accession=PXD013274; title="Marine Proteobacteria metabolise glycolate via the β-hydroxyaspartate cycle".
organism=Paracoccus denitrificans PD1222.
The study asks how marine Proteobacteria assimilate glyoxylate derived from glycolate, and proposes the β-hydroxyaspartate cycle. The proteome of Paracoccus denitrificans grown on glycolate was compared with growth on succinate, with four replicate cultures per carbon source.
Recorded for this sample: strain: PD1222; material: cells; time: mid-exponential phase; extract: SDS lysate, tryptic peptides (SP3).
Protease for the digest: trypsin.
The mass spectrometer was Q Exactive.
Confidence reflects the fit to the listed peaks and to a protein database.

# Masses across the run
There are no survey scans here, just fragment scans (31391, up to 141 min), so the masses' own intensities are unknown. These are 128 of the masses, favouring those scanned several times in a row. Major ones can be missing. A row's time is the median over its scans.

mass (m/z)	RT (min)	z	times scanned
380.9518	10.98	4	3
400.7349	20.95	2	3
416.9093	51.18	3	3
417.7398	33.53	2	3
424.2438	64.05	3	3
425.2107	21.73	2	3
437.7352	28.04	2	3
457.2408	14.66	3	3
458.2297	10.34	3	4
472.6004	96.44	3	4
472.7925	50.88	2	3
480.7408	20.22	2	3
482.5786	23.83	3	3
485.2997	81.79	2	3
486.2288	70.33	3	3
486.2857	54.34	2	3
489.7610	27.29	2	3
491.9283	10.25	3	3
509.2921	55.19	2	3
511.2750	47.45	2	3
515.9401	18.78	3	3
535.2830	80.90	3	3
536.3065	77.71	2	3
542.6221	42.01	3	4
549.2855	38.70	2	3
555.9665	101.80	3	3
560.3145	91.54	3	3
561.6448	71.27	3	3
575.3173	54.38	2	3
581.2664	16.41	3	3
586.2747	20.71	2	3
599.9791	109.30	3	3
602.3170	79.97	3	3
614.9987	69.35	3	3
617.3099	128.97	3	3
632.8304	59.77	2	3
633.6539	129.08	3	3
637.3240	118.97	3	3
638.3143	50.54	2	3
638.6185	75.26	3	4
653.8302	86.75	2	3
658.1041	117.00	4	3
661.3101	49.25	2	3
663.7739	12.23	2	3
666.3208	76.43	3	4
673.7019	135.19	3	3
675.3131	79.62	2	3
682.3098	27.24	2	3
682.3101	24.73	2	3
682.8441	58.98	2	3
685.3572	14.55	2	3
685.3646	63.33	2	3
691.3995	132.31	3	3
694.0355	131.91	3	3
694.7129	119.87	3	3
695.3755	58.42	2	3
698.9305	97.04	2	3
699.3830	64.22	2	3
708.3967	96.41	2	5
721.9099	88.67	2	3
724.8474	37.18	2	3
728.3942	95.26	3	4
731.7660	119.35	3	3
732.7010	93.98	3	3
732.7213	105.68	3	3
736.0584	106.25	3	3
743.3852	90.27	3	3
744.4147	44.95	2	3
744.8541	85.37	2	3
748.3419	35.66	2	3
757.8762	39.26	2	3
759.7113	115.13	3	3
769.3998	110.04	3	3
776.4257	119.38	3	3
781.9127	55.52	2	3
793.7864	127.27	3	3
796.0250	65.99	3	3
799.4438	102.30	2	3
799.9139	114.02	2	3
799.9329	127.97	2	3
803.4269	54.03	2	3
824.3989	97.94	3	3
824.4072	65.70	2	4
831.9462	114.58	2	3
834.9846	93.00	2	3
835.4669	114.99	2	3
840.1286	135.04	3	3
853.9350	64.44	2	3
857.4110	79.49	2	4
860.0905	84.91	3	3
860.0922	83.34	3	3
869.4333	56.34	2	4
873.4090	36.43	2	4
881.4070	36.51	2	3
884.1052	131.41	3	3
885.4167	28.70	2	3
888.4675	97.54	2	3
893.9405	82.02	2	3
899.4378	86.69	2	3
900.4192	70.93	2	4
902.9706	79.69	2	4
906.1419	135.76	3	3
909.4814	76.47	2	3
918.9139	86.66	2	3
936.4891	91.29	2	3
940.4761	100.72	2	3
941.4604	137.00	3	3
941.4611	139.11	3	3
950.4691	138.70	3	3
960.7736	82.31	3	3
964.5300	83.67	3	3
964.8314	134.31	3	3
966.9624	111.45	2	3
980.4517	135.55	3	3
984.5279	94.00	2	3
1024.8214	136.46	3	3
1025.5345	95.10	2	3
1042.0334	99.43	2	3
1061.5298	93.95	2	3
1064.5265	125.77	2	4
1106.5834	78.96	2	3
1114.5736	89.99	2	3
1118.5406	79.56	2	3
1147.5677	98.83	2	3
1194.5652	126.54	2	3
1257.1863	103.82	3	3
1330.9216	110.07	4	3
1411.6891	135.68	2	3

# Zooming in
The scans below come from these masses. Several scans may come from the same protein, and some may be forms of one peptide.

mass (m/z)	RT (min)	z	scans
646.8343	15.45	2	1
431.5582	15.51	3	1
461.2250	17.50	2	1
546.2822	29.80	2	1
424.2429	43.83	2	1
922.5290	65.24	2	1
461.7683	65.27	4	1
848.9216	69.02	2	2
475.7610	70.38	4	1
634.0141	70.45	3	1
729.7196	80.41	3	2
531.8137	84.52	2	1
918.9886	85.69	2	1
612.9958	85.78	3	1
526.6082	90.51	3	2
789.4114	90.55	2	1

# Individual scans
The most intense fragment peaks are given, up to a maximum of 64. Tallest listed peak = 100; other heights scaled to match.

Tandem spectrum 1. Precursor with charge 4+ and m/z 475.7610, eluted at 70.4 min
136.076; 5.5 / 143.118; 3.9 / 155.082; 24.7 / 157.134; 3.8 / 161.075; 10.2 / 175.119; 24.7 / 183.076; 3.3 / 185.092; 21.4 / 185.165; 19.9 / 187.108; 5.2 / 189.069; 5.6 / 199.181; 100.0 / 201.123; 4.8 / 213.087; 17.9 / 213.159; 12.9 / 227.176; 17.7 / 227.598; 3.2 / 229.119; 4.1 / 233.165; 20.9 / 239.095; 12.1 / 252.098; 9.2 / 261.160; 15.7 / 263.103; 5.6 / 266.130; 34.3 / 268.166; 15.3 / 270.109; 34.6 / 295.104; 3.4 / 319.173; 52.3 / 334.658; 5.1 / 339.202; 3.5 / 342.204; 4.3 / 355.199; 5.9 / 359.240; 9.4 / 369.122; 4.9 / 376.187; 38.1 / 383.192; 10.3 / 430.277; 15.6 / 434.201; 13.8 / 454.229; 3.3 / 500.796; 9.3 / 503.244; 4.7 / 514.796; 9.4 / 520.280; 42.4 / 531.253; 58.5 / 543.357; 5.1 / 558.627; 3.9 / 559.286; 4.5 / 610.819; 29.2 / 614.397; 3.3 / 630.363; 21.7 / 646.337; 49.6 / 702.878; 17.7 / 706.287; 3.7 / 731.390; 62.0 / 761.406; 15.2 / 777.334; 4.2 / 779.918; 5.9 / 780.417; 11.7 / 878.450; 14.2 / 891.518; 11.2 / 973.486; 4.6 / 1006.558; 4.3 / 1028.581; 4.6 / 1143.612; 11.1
Matched peaks:
155.082 → internal PG
175.119 → y1
185.092 → internal DP-CO
199.181 → a2
201.123 → internal ID-CO
213.087 → internal DP
227.176 → b2
229.119 → internal ID
266.130 → y5++
268.166 → internal PGL
270.109 → internal DPG
319.173 → y3
334.658 → y6++
339.202 → internal PGLA
342.204 → b3
383.192 → internal IDPG
434.201 → y4
520.280 → y14+++
531.253 → y5
558.627 → y15+++
610.819 → y10++
646.337 → y11++
702.878 → y12++
731.390 → y13++
779.918 → y14++
878.450 → y8
Suggested sequence: LIDPGLAWRPLHPDGSR, almost certain, 99%

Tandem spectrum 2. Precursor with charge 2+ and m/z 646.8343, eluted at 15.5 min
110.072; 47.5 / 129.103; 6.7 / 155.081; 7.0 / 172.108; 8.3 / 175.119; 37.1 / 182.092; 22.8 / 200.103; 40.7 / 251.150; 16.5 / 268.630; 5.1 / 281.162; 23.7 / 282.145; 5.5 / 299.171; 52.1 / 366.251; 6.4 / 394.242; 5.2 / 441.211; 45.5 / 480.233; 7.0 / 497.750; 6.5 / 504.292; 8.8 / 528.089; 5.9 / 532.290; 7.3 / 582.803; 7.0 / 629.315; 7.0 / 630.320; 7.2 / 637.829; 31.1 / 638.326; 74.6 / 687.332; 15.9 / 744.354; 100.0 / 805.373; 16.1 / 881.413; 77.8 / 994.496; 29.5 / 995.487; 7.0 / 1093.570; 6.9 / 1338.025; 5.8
Matched peaks:
110.072 → imm(H)
172.108 → a2
175.119 → y1
182.092 → b2-H2O
200.103 → b2
251.150 → internal LH
281.162 → b3-H2O
282.145 → b3-NH3
299.171 → b3
394.242 → b4-H2O
441.211 → y8++
497.750 → y9++
532.290 → b5-NH3
582.803 → y11++
637.829 → p-H2O++
638.326 → p-NH3++
687.332 → y6
744.354 → y7
881.413 → y8
994.496 → y9
1093.570 → y10
Suggested sequence: QAVLHGGGFNHR, almost certain, 99%

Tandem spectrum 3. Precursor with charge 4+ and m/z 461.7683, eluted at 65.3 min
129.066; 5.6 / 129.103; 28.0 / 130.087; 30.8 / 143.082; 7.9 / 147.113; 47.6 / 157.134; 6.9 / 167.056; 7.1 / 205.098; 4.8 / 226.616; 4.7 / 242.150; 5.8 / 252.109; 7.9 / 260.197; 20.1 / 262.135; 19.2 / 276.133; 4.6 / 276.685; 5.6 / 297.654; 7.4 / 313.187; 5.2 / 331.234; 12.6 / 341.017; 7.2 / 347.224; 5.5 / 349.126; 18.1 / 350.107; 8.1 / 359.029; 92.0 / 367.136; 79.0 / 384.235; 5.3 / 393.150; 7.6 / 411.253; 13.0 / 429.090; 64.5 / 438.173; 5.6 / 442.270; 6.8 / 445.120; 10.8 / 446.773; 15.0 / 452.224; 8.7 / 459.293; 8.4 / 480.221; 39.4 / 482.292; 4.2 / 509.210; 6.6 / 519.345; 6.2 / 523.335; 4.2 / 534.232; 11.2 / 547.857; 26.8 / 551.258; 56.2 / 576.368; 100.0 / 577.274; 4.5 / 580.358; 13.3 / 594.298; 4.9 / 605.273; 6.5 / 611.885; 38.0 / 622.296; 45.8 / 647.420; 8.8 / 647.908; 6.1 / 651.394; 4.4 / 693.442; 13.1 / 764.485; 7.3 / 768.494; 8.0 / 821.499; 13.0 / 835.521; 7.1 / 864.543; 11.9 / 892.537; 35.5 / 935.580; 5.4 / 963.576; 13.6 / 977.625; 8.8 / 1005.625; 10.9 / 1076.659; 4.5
Matched peaks:
129.066 → internal AG
129.103 → y1-H2O
130.087 → y1-NH3
143.082 → internal AA
147.113 → y1
242.150 → internal LQ
252.109 → internal NH
260.197 → y2
276.133 → b5++
313.187 → internal LQA
331.234 → y3
349.126 → b3-H2O
350.107 → b3-NH3
367.136 → b3
384.235 → internal GGIR
442.270 → y4-NH3
452.224 → b10-NH3++
459.293 → y4
480.221 → b4
519.345 → y9++
534.232 → b5-NH3
547.857 → y10++
551.258 → b5
576.368 → y11++
594.298 → a6
605.273 → b6-NH3
611.885 → y12++
622.296 → b6
768.494 → y7
Suggested sequence: DNHIAAAGGIRPVLQAIK, almost certain, 99%

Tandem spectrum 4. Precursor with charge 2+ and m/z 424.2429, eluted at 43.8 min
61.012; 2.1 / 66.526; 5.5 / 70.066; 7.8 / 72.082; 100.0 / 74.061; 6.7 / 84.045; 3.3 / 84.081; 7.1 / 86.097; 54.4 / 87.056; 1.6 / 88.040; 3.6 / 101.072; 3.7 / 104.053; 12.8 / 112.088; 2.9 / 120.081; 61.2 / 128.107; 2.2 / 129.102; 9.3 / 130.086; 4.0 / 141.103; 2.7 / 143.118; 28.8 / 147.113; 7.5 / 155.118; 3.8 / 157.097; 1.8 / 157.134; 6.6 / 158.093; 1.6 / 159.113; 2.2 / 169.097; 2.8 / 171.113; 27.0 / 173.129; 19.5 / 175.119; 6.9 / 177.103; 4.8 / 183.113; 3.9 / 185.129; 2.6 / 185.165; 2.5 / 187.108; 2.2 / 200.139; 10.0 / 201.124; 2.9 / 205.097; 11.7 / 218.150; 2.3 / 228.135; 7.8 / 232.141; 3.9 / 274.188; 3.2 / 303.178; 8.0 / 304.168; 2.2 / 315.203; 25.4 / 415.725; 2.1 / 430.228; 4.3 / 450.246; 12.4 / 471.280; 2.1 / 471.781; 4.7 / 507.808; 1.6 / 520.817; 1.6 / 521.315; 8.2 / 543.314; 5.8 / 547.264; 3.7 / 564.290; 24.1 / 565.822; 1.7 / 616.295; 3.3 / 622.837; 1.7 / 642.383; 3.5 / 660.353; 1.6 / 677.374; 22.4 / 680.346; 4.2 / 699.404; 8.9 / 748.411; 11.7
Matched peaks:
72.082 → imm(V)
86.097 → imm(L/I)
87.056 → imm(N)
112.088 → imm(R-NH3)
120.081 → imm(F)
143.118 → a2
157.134 → internal AL-CO
158.093 → y1-NH3
171.113 → b2
175.119 → y1
185.129 → internal AL
200.139 → internal LN-CO
228.135 → internal LN
232.141 → y2
303.178 → y3
415.725 → p-NH3++
450.246 → y4
547.264 → y5-NH3
564.290 → y5
660.353 → y6-NH3
677.374 → y6
748.411 → y7
Suggested sequence: VALNFAGR, almost certain, 99%
Probable co-eluting peptide: FGVIDPAK/2 at m/z 423.74, with y1 147.113, b2 205.097, y2 218.150, b3 304.168, y3 315.203, y4 430.228, y5 543.314, y6 642.383, y7 699.404

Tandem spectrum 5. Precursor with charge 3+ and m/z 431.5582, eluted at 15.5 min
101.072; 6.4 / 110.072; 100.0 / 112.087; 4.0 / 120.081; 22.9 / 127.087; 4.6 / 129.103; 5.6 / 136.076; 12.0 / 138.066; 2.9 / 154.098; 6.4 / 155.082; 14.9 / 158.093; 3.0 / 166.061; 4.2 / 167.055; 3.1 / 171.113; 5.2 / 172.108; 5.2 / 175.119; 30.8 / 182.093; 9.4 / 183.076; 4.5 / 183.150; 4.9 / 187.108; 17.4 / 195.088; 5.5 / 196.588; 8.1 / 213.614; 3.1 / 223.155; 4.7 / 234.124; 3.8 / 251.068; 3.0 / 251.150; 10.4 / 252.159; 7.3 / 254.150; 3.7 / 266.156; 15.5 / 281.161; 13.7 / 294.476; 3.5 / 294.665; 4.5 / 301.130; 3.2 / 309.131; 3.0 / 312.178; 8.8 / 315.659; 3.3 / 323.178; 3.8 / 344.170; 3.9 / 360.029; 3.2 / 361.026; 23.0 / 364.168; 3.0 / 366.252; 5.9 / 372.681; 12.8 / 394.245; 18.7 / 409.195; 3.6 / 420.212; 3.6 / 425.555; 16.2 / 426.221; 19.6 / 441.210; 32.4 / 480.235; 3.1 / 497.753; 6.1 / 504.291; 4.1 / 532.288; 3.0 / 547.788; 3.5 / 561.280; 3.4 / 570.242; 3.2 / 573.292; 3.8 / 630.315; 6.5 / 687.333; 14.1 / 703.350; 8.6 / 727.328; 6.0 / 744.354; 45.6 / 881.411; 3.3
The same neutral mass as scan 2, at another charge and at about the same time. The peaks in common include that scan's y1, y6, y7, y8, y8++ and y9++.
Matched peaks:
101.072 → a1
110.072 → imm(H)
112.087 → imm(R-NH3)
120.081 → imm(F)
158.093 → y1-NH3
171.113 → internal AV
172.108 → a2
175.119 → y1
182.093 → b2-H2O
183.076 → b2-NH3
195.088 → internal HG
213.614 → y3++
223.155 → internal LH-CO
251.150 → internal LH
266.156 → b5-H2O++
281.161 → b3-H2O
294.665 → b6-H2O++
309.131 → internal HGGG
312.178 → y2
315.659 → y5++
323.178 → b7-H2O++
344.170 → y6++
364.168 → y7-NH3++
372.681 → y7++
394.245 → b4-H2O
409.195 → y3-NH3
425.555 → p-H2O+++
426.221 → y3
441.210 → y8++
497.753 → y9++
532.288 → b5-NH3
573.292 → y4
630.315 → y5
687.333 → y6
703.350 → b8-NH3
727.328 → y7-NH3
744.354 → y7
881.411 → y8
Suggested sequence: QAVLHGGGFNHR, almost certain, 99%

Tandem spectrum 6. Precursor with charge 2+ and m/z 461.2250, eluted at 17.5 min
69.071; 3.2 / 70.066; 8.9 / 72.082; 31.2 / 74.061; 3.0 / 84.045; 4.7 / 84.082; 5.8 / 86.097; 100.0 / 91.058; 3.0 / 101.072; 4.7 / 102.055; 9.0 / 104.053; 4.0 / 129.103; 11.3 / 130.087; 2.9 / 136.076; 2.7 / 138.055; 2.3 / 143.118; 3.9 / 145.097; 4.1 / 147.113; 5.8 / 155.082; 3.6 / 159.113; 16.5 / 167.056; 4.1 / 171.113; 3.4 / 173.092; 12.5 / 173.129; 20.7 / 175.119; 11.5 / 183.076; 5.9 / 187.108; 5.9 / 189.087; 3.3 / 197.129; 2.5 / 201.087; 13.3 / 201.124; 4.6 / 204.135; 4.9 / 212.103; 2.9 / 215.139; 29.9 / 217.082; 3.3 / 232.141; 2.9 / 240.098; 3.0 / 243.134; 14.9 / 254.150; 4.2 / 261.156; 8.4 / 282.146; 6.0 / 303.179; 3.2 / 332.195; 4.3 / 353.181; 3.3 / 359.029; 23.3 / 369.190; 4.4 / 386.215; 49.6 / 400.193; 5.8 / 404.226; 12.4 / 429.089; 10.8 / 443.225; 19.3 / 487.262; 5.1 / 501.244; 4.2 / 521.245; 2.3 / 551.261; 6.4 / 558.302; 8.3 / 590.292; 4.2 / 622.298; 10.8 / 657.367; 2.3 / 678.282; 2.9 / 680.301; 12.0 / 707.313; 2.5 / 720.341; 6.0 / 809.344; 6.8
Matched peaks:
72.082 → imm(V)
74.061 → imm(T)
84.045 → imm(E-H2O)
102.055 → a1
104.053 → imm(M)
173.092 → a2
175.119 → y1
183.076 → b2-H2O
201.087 → b2
232.141 → y2
282.146 → b3-H2O
303.179 → y3
353.181 → b4-H2O
386.215 → y4-H2O
404.226 → y4
487.262 → y5-CH4SO
551.261 → y5
558.302 → y6-CH4SO
622.298 → y6
657.367 → y7-CH4SO
Suggested sequence: EAVAM[+15.9949]TAGR, almost certain, 99%

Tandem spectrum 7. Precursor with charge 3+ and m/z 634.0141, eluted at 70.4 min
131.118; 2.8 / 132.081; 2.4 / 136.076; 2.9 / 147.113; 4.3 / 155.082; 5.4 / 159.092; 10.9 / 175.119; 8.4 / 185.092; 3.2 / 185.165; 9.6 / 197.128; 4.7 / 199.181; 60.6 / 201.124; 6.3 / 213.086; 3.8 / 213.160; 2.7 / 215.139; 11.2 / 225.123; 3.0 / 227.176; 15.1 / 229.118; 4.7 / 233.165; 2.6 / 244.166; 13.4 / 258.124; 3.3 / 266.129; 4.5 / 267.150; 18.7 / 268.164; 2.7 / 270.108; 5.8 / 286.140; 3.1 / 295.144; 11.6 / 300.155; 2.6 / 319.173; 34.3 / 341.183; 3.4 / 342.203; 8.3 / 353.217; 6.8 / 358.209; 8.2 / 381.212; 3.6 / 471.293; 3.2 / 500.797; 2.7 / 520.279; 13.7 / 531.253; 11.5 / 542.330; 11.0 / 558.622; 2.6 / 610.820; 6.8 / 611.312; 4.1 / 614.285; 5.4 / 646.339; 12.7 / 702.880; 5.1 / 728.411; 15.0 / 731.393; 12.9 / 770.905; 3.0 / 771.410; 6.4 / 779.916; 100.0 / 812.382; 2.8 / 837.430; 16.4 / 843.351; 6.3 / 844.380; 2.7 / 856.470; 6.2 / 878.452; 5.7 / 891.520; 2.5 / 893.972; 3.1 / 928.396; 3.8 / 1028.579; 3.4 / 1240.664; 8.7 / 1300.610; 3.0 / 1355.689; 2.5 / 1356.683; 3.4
Same neutral mass as scan 1, at another charge and at about the same time. The peaks in common include scan 1's y8, y10++, y11++, y12++, y13++, y14++, y14+++ and y15+++.
Matched peaks:
155.082 → internal PG
159.092 → imm(W)
175.119 → y1
185.092 → internal DP-CO
199.181 → a2
201.124 → internal ID-CO
213.086 → internal DP
227.176 → b2
229.118 → internal ID
258.124 → internal AW
266.129 → y5++
268.164 → internal PGL
270.108 → internal DPG
319.173 → y3
342.203 → b3
520.279 → y14+++
531.253 → y5
558.622 → y15+++
610.820 → y10++
646.339 → y11++
702.880 → y12++
731.393 → y13++
770.905 → y14-H2O++
771.410 → y14-NH3++
779.916 → y14++
837.430 → y15++
878.452 → y8
893.972 → y16++
Suggested sequence: LIDPGLAWRPLHPDGSR, almost certain, 99%

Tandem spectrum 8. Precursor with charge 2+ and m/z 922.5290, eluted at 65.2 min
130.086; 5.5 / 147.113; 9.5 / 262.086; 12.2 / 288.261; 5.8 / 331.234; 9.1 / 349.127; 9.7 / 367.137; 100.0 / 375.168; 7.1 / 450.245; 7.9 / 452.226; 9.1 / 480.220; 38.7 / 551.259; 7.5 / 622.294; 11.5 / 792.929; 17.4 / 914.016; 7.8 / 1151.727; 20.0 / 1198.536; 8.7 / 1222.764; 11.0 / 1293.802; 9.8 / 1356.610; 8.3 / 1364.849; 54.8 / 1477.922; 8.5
Same neutral mass as scan 3, in a different charge state and at about the same time. Shared peaks include scan 3's b3, b4, b5, b6, y1 and y3.
Matched peaks:
130.086 → y1-NH3
147.113 → y1
331.234 → y3
349.127 → b3-H2O
367.137 → b3
452.226 → a4
480.220 → b4
551.259 → b5
622.294 → b6
792.929 → b16++
914.016 → p-NH3++
1151.727 → y11
1222.764 → y12
1293.802 → y13
1364.849 → y14
1477.922 → y15
Suggested sequence: DNHIAAAGGIRPVLQAIK, highly likely, 90%

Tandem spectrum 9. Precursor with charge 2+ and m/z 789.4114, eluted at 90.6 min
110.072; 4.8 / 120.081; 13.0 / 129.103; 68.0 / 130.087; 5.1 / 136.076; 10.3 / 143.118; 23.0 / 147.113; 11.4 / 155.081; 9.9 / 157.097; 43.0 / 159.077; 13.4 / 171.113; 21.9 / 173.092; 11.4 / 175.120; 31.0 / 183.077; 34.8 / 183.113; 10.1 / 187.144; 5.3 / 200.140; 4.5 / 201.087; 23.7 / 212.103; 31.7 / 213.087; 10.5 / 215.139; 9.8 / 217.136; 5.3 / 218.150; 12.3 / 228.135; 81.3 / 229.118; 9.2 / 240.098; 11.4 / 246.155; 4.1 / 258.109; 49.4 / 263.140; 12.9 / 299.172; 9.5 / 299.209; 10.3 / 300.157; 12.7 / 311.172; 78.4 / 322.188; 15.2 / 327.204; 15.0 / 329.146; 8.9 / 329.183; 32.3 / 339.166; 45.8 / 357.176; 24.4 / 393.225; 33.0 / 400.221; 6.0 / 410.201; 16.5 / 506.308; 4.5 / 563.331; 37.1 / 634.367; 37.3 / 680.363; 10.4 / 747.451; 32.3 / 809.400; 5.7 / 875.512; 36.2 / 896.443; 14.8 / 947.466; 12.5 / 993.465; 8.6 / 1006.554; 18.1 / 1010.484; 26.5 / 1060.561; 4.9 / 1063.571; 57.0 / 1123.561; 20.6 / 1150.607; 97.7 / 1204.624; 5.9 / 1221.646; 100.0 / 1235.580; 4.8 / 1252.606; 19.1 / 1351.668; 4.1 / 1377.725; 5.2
Matched peaks:
120.081 → imm(F)
129.103 → internal GV-CO
143.118 → internal VA-CO
157.097 → internal GV
159.077 → internal AS
171.113 → internal VA
173.092 → a2
175.120 → y1
183.077 → b2-H2O
201.087 → b2
228.135 → internal AGV
240.098 → b3-H2O
258.109 → b3
299.172 → internal AGVA
322.188 → y2
329.183 → a4
339.166 → b4-H2O
357.176 → b4
393.225 → y3
410.201 → b5-H2O
506.308 → y4
563.331 → y5
634.367 → y6
680.363 → y14-H2O++
747.451 → y7
875.512 → y8
1006.554 → y9
1063.571 → y10
1150.607 → y11
1204.624 → y12-NH3
1221.646 → y12
1377.725 → y14
Suggested sequence: EAGVASGMQLAGIAFR, almost certain, 99%

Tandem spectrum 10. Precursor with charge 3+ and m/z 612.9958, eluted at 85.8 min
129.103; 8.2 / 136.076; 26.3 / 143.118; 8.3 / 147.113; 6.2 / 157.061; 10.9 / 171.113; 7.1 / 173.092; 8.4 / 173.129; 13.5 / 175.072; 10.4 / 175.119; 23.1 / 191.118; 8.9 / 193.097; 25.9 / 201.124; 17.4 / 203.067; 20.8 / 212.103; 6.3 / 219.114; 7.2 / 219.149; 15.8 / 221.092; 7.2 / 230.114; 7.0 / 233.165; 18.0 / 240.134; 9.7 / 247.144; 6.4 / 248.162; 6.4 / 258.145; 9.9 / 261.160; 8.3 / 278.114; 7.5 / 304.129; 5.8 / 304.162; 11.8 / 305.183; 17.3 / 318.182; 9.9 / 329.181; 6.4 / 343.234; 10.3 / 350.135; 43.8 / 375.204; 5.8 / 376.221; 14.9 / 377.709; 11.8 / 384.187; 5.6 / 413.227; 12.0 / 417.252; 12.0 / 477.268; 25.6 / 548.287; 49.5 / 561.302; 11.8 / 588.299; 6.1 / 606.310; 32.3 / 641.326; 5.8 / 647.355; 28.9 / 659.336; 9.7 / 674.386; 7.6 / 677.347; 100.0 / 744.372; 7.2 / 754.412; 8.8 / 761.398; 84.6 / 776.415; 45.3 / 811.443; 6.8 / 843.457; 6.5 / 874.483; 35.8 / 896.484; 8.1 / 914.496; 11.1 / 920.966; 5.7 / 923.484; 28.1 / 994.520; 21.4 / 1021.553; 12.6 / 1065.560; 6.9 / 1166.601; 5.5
Matched peaks:
129.103 → y1-H2O
147.113 → y1
173.129 → a2
201.124 → b2
212.103 → internal TAG-H2O
230.114 → internal TAG
240.134 → b3-H2O
248.162 → y2
258.145 → b3
305.183 → y3
318.182 → internal AFV
329.181 → internal SGIA
376.221 → y4
477.268 → y5
588.299 → y6-H2O
606.310 → y6
659.336 → y7-H2O
677.347 → y7
754.412 → b8-H2O
776.415 → y8
843.457 → b9
896.484 → b10-H2O
914.496 → b10
923.484 → y9
994.520 → y10
1065.560 → y11
1166.601 → y12
Suggested sequence: LSGIATQTAAFVAETAGTK, almost certain, 99%
Probable co-eluting peptide: GYGFIAPDDGGKDVFVHISAVER/4 at m/z 613.06, with y1 175.119, b2 221.092, b3 278.114, y2 304.162, y5 561.302, y6 674.386, y7 811.443

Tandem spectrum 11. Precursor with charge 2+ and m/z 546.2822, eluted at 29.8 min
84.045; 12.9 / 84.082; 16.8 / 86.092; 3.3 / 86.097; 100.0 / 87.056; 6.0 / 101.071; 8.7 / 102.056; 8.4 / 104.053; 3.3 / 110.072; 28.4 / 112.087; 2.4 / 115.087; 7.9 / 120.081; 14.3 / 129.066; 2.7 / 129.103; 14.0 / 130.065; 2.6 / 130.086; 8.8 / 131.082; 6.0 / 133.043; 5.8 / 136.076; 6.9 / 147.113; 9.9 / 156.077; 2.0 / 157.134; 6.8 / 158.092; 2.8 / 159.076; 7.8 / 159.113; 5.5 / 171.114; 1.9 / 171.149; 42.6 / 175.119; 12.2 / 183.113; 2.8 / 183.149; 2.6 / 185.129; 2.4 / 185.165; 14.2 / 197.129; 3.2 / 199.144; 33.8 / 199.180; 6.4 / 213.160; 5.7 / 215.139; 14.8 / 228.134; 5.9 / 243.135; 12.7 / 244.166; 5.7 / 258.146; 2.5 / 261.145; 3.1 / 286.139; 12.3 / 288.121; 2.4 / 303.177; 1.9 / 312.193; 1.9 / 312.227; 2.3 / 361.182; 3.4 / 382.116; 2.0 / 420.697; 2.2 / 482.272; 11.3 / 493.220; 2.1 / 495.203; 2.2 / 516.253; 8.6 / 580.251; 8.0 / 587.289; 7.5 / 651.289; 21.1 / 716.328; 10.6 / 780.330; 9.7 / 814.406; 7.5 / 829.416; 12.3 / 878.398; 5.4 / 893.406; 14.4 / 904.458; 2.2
Matched peaks:
84.045 → imm(E-H2O)
86.097 → imm(L/I)
87.056 → imm(N)
102.056 → imm(E)
104.053 → imm(M)
112.087 → imm(R-NH3)
131.082 → internal AS-CO
158.092 → y1-NH3
159.076 → internal AS
171.149 → a2
175.119 → y1
185.165 → internal VL-CO
199.144 → b2
213.160 → internal VL
215.139 → internal LE-CO
243.135 → internal LE
288.121 → internal EAS
312.227 → b3
493.220 → y4
516.253 → y5-CH4SO
580.251 → y5
587.289 → y6-CH4SO
651.289 → y6
716.328 → y7-CH4SO
780.330 → y7
829.416 → y8-CH4SO
893.406 → y8
Suggested sequence: VVLEASGNM[+15.9949]R, almost certain, 99%

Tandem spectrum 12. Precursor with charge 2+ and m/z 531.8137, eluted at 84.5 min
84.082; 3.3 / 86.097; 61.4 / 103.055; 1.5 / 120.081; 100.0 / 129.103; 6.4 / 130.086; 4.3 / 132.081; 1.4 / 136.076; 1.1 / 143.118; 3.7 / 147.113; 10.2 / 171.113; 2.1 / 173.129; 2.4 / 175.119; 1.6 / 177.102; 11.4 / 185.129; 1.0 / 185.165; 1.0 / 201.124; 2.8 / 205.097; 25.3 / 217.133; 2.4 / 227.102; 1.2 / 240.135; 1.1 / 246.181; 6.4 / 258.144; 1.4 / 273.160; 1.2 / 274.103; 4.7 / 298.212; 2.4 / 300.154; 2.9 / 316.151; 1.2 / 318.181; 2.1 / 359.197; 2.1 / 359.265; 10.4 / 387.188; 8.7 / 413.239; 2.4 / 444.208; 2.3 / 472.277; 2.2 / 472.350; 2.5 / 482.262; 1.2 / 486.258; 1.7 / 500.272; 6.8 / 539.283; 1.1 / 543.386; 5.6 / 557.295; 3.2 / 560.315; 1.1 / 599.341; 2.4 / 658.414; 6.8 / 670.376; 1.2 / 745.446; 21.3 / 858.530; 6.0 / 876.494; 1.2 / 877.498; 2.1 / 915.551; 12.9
Matched peaks:
84.082 → imm(K-NH3)
86.097 → imm(L/I)
120.081 → imm(F)
129.103 → y1-H2O
130.086 → y1-NH3
143.118 → internal GL-CO
147.113 → y1
171.113 → internal GL
173.129 → internal LS-CO
177.102 → a2
185.129 → internal AI
201.124 → internal LS
205.097 → b2
240.135 → internal GLS-H2O
246.181 → y2
258.144 → internal GLS
274.103 → internal SDA
298.212 → internal AIL
300.154 → internal DAI
316.151 → internal LSD
318.181 → b3
359.265 → y3
387.188 → internal LSDA
413.239 → internal DAIL
472.350 → y4
543.386 → y5
658.414 → y6
745.446 → y7
858.530 → y8
915.551 → y9
Suggested sequence: FGLSDAILVK, almost certain, 99%

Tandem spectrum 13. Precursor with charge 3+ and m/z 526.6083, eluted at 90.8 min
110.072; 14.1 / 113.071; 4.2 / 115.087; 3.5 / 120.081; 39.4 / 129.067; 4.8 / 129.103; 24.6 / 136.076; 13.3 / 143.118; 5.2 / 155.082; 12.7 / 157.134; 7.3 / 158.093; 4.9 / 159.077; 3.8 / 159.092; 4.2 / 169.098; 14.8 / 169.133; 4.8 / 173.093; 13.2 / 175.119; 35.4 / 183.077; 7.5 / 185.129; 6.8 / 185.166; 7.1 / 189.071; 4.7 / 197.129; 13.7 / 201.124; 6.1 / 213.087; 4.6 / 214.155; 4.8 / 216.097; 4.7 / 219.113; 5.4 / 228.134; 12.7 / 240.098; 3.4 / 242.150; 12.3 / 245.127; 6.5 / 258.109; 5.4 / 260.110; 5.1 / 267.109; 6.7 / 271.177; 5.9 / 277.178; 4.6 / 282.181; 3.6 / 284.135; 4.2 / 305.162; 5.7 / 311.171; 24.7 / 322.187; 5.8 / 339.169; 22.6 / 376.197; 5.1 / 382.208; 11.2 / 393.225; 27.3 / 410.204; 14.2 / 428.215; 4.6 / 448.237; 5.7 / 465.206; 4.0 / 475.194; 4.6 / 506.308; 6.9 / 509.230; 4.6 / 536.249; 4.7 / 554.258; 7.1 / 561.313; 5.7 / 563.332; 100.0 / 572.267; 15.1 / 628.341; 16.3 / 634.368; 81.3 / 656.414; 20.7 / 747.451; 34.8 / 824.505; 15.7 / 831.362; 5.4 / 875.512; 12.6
Same neutral mass as scan 9, in a different charge state and at about the same time. The peaks in common include scan 9's y1, y2, y3, y4, y5, y6, y7 and y8.
Matched peaks:
120.081 → imm(F)
129.067 → internal AG
157.134 → internal LA-CO
158.093 → y1-NH3
159.077 → internal AS
173.093 → a2
175.119 → y1
183.077 → b2-H2O
185.129 → internal LA
189.071 → internal GM
214.155 → internal QL-CO
216.097 → internal ASG
219.113 → internal AF
228.134 → internal AGV
240.098 → b3-H2O
242.150 → internal QL
258.109 → b3
305.162 → y2-NH3
322.187 → y2
339.169 → b4-H2O
376.197 → y3-NH3
393.225 → y3
410.204 → b5-H2O
428.215 → b5
506.308 → y4
554.258 → b7-H2O
563.332 → y5
572.267 → b7
634.368 → y6
747.451 → y7
831.362 → b9
875.512 → y8
Suggested sequence: EAGVASGMQLAGIAFR, almost certain, 99%

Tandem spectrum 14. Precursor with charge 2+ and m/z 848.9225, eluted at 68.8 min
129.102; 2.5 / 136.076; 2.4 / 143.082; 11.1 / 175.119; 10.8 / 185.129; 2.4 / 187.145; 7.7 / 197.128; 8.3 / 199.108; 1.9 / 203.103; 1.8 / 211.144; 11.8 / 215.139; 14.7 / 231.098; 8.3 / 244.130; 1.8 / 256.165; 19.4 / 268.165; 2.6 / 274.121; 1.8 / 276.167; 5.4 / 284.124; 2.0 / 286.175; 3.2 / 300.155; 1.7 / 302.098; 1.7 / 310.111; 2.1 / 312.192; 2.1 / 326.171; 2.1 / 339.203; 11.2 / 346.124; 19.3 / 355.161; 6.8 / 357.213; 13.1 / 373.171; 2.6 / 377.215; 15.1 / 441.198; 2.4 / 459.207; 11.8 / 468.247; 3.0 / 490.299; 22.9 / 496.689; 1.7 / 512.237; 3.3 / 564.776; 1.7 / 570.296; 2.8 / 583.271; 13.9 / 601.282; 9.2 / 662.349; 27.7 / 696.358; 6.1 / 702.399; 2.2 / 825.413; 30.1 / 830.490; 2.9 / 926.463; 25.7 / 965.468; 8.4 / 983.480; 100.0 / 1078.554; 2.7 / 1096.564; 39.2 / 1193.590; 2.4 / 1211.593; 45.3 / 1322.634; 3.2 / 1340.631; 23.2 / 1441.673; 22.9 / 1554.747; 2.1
Matched peaks:
136.076 → imm(Y)
143.082 → b2
175.119 → y1
185.129 → internal AL
187.145 → internal LT-CO
197.128 → internal LT-H2O
203.103 → internal TT
215.139 → internal LT
231.098 → internal TE
256.165 → b3
268.165 → internal ALT-H2O
276.167 → y2
286.175 → internal ALT
339.203 → b4-H2O
346.124 → internal TED
357.213 → b4
377.215 → y3
459.207 → internal LTED
468.247 → b5-H2O
490.299 → y4
583.271 → b6-H2O
601.282 → b6
662.349 → y6
696.358 → b7-H2O
825.413 → y7
926.463 → y8
965.468 → y9-H2O
983.480 → y9
1078.554 → y10-H2O
1096.564 → y10
1193.590 → y11-H2O
1211.593 → y11
1322.634 → y12-H2O
1340.631 → y12
1441.673 → y13
Suggested sequence: AALTEDLGTYGDITTR, almost certain, 99%

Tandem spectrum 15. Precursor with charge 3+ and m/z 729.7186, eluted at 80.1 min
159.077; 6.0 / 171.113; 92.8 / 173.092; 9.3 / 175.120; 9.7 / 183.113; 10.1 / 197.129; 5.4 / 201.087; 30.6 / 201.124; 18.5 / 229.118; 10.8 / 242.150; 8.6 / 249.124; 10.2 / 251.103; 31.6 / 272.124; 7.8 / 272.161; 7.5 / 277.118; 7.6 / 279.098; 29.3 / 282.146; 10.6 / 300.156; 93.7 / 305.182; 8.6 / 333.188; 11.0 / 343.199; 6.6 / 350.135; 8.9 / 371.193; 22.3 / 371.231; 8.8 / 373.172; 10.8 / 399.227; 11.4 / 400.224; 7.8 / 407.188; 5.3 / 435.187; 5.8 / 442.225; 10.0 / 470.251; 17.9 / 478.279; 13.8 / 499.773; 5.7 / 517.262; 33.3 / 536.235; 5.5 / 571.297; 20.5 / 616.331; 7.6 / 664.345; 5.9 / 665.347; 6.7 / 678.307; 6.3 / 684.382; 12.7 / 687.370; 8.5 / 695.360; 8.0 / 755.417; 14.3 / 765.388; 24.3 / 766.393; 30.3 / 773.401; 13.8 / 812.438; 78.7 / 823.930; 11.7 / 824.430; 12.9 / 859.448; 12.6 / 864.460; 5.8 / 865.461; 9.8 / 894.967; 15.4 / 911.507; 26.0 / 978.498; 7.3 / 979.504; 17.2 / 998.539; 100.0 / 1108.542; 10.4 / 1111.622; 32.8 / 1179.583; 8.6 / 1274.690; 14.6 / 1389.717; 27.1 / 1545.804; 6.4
Matched peaks:
159.077 → internal TG
171.113 → b2
173.092 → internal AT
175.120 → y1
183.113 → internal IS-H2O
201.087 → internal AE
201.124 → internal IS
229.118 → internal EV
242.150 → internal VAA
272.124 → internal GVD
272.161 → a3
282.146 → b3-H2O
300.156 → b3
333.188 → y3
343.199 → internal VAAT
371.193 → internal AEVA
371.231 → a4
373.172 → internal TGVD
399.227 → b4
435.187 → internal GVDY
470.251 → y4
499.773 → y10++
571.297 → y5
684.382 → y6
695.360 → y13++
755.417 → y7
773.401 → y15++
812.438 → y8
823.930 → y16++
824.430 → y16++ iso1
859.448 → y17++
894.967 → y18++
911.507 → y9
998.539 → y10
1111.622 → y11
1274.690 → y12
1389.717 → y13
1545.804 → y15
Suggested sequence: VAEVAATGVDYISVGALTHSAR, almost certain, 99%
Probable co-eluting peptide: DYAENVTADFGVR/2 at m/z 728.84, with b2 279.098, b3 350.135, y4 478.279, y6 664.345, y7 765.388, y8 864.460, y9 978.498

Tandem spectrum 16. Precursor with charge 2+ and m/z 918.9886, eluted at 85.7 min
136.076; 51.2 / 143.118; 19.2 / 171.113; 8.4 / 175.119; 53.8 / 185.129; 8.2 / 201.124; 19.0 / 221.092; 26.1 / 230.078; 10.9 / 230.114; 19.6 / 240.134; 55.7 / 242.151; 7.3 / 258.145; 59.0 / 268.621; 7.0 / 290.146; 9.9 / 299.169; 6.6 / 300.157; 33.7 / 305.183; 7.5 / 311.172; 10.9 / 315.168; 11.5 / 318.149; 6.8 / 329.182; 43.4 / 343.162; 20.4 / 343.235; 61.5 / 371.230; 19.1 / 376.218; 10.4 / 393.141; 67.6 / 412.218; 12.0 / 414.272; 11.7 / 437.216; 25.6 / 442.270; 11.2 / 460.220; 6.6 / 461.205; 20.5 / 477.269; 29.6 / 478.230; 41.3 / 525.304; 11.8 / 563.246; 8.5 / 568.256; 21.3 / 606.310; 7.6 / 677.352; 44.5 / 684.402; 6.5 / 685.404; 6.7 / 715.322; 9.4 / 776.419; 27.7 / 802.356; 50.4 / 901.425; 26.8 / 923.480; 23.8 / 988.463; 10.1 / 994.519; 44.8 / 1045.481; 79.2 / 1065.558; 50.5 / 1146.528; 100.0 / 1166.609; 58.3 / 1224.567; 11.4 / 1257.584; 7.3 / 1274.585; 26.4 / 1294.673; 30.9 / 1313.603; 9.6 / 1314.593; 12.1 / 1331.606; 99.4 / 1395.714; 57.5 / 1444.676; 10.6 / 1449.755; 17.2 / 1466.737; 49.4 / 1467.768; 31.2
Same neutral mass as scan 10, in a different charge state and at about the same time. Shared peaks include scan 10's y5, y6, y7, y8, y9, y10, y11 and y12.
Matched peaks:
201.124 → b2
230.114 → internal TAG
240.134 → b3-H2O
242.151 → internal GIA
258.145 → b3
300.157 → internal VAE
305.183 → y3
329.182 → internal SGIA
343.235 → a4
371.230 → b4
376.218 → y4
414.272 → a5
442.270 → b5
477.269 → y5
525.304 → b6-H2O
606.310 → y6
677.352 → y7
776.419 → y8
923.480 → y9
994.519 → y10
1065.558 → y11
1166.609 → y12
1294.673 → y13
1395.714 → y14
1466.737 → y15
Suggested sequence: LSGIATQTAAFVAETAGTK, almost certain, 99%
Probable co-eluting peptide: YGGDLGQTGSVSFMFDR/2 at m/z 918.91, with y1 175.119, b2 221.092, y2 290.146, b4 393.141, y3 437.216, b6 563.246, y4 568.256, y5 715.322, y6 802.356, y7 901.425, y8 988.463, y9 1045.481, y10 1146.528, y11 1274.585, y12 1331.606

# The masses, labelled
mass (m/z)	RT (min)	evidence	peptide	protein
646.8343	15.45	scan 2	QAVLHGGGFNHR	Probable nicotinate-nucleotide pyrophosphorylase [carboxylating] (A1BAF0)
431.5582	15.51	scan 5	QAVLHGGGFNHR	Probable nicotinate-nucleotide pyrophosphorylase [carboxylating] (A1BAF0)
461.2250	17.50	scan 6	EAVAM[+15.9949]TAGR	Probable nicotinate-nucleotide pyrophosphorylase [carboxylating] (A1BAF0)
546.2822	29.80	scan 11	VVLEASGNM[+15.9949]R	Probable nicotinate-nucleotide pyrophosphorylase [carboxylating] (A1BAF0)
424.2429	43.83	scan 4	VALNFAGR	Probable nicotinate-nucleotide pyrophosphorylase [carboxylating] (A1BAF0)
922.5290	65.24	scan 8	DNHIAAAGGIRPVLQAIK	Probable nicotinate-nucleotide pyrophosphorylase [carboxylating] (A1BAF0)
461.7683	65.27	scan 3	DNHIAAAGGIRPVLQAIK	Probable nicotinate-nucleotide pyrophosphorylase [carboxylating] (A1BAF0)
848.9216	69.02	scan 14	AALTEDLGTYGDITTR	Probable nicotinate-nucleotide pyrophosphorylase [carboxylating] (A1BAF0)
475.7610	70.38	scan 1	LIDPGLAWRPLHPDGSR	Probable nicotinate-nucleotide pyrophosphorylase [carboxylating] (A1BAF0)
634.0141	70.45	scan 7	LIDPGLAWRPLHPDGSR	Probable nicotinate-nucleotide pyrophosphorylase [carboxylating] (A1BAF0)
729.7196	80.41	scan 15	VAEVAATGVDYISVGALTHSAR	Probable nicotinate-nucleotide pyrophosphorylase [carboxylating] (A1BAF0)
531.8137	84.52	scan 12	FGLSDAILVK	Probable nicotinate-nucleotide pyrophosphorylase [carboxylating] (A1BAF0)
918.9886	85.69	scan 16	LSGIATQTAAFVAETAGTK	Probable nicotinate-nucleotide pyrophosphorylase [carboxylating] (A1BAF0)
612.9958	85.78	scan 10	LSGIATQTAAFVAETAGTK	Probable nicotinate-nucleotide pyrophosphorylase [carboxylating] (A1BAF0)
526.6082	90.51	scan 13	EAGVASGMQLAGIAFR	Probable nicotinate-nucleotide pyrophosphorylase [carboxylating] (A1BAF0)
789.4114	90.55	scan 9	EAGVASGMQLAGIAFR	Probable nicotinate-nucleotide pyrophosphorylase [carboxylating] (A1BAF0)

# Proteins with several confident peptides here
- Scans 1, 2, 3, 4, 5, 6, 7, 8, 9, 10, 11, 12, 13, 14, 15 and 16: 11 peptides of Probable nicotinate-nucleotide pyrophosphorylase [carboxylating] (Pden_4430, A1BAF0). These scans cover residues 18-33, 50-82, 105-131, 150-189, 232-250 and 254-275 of its 283 residues.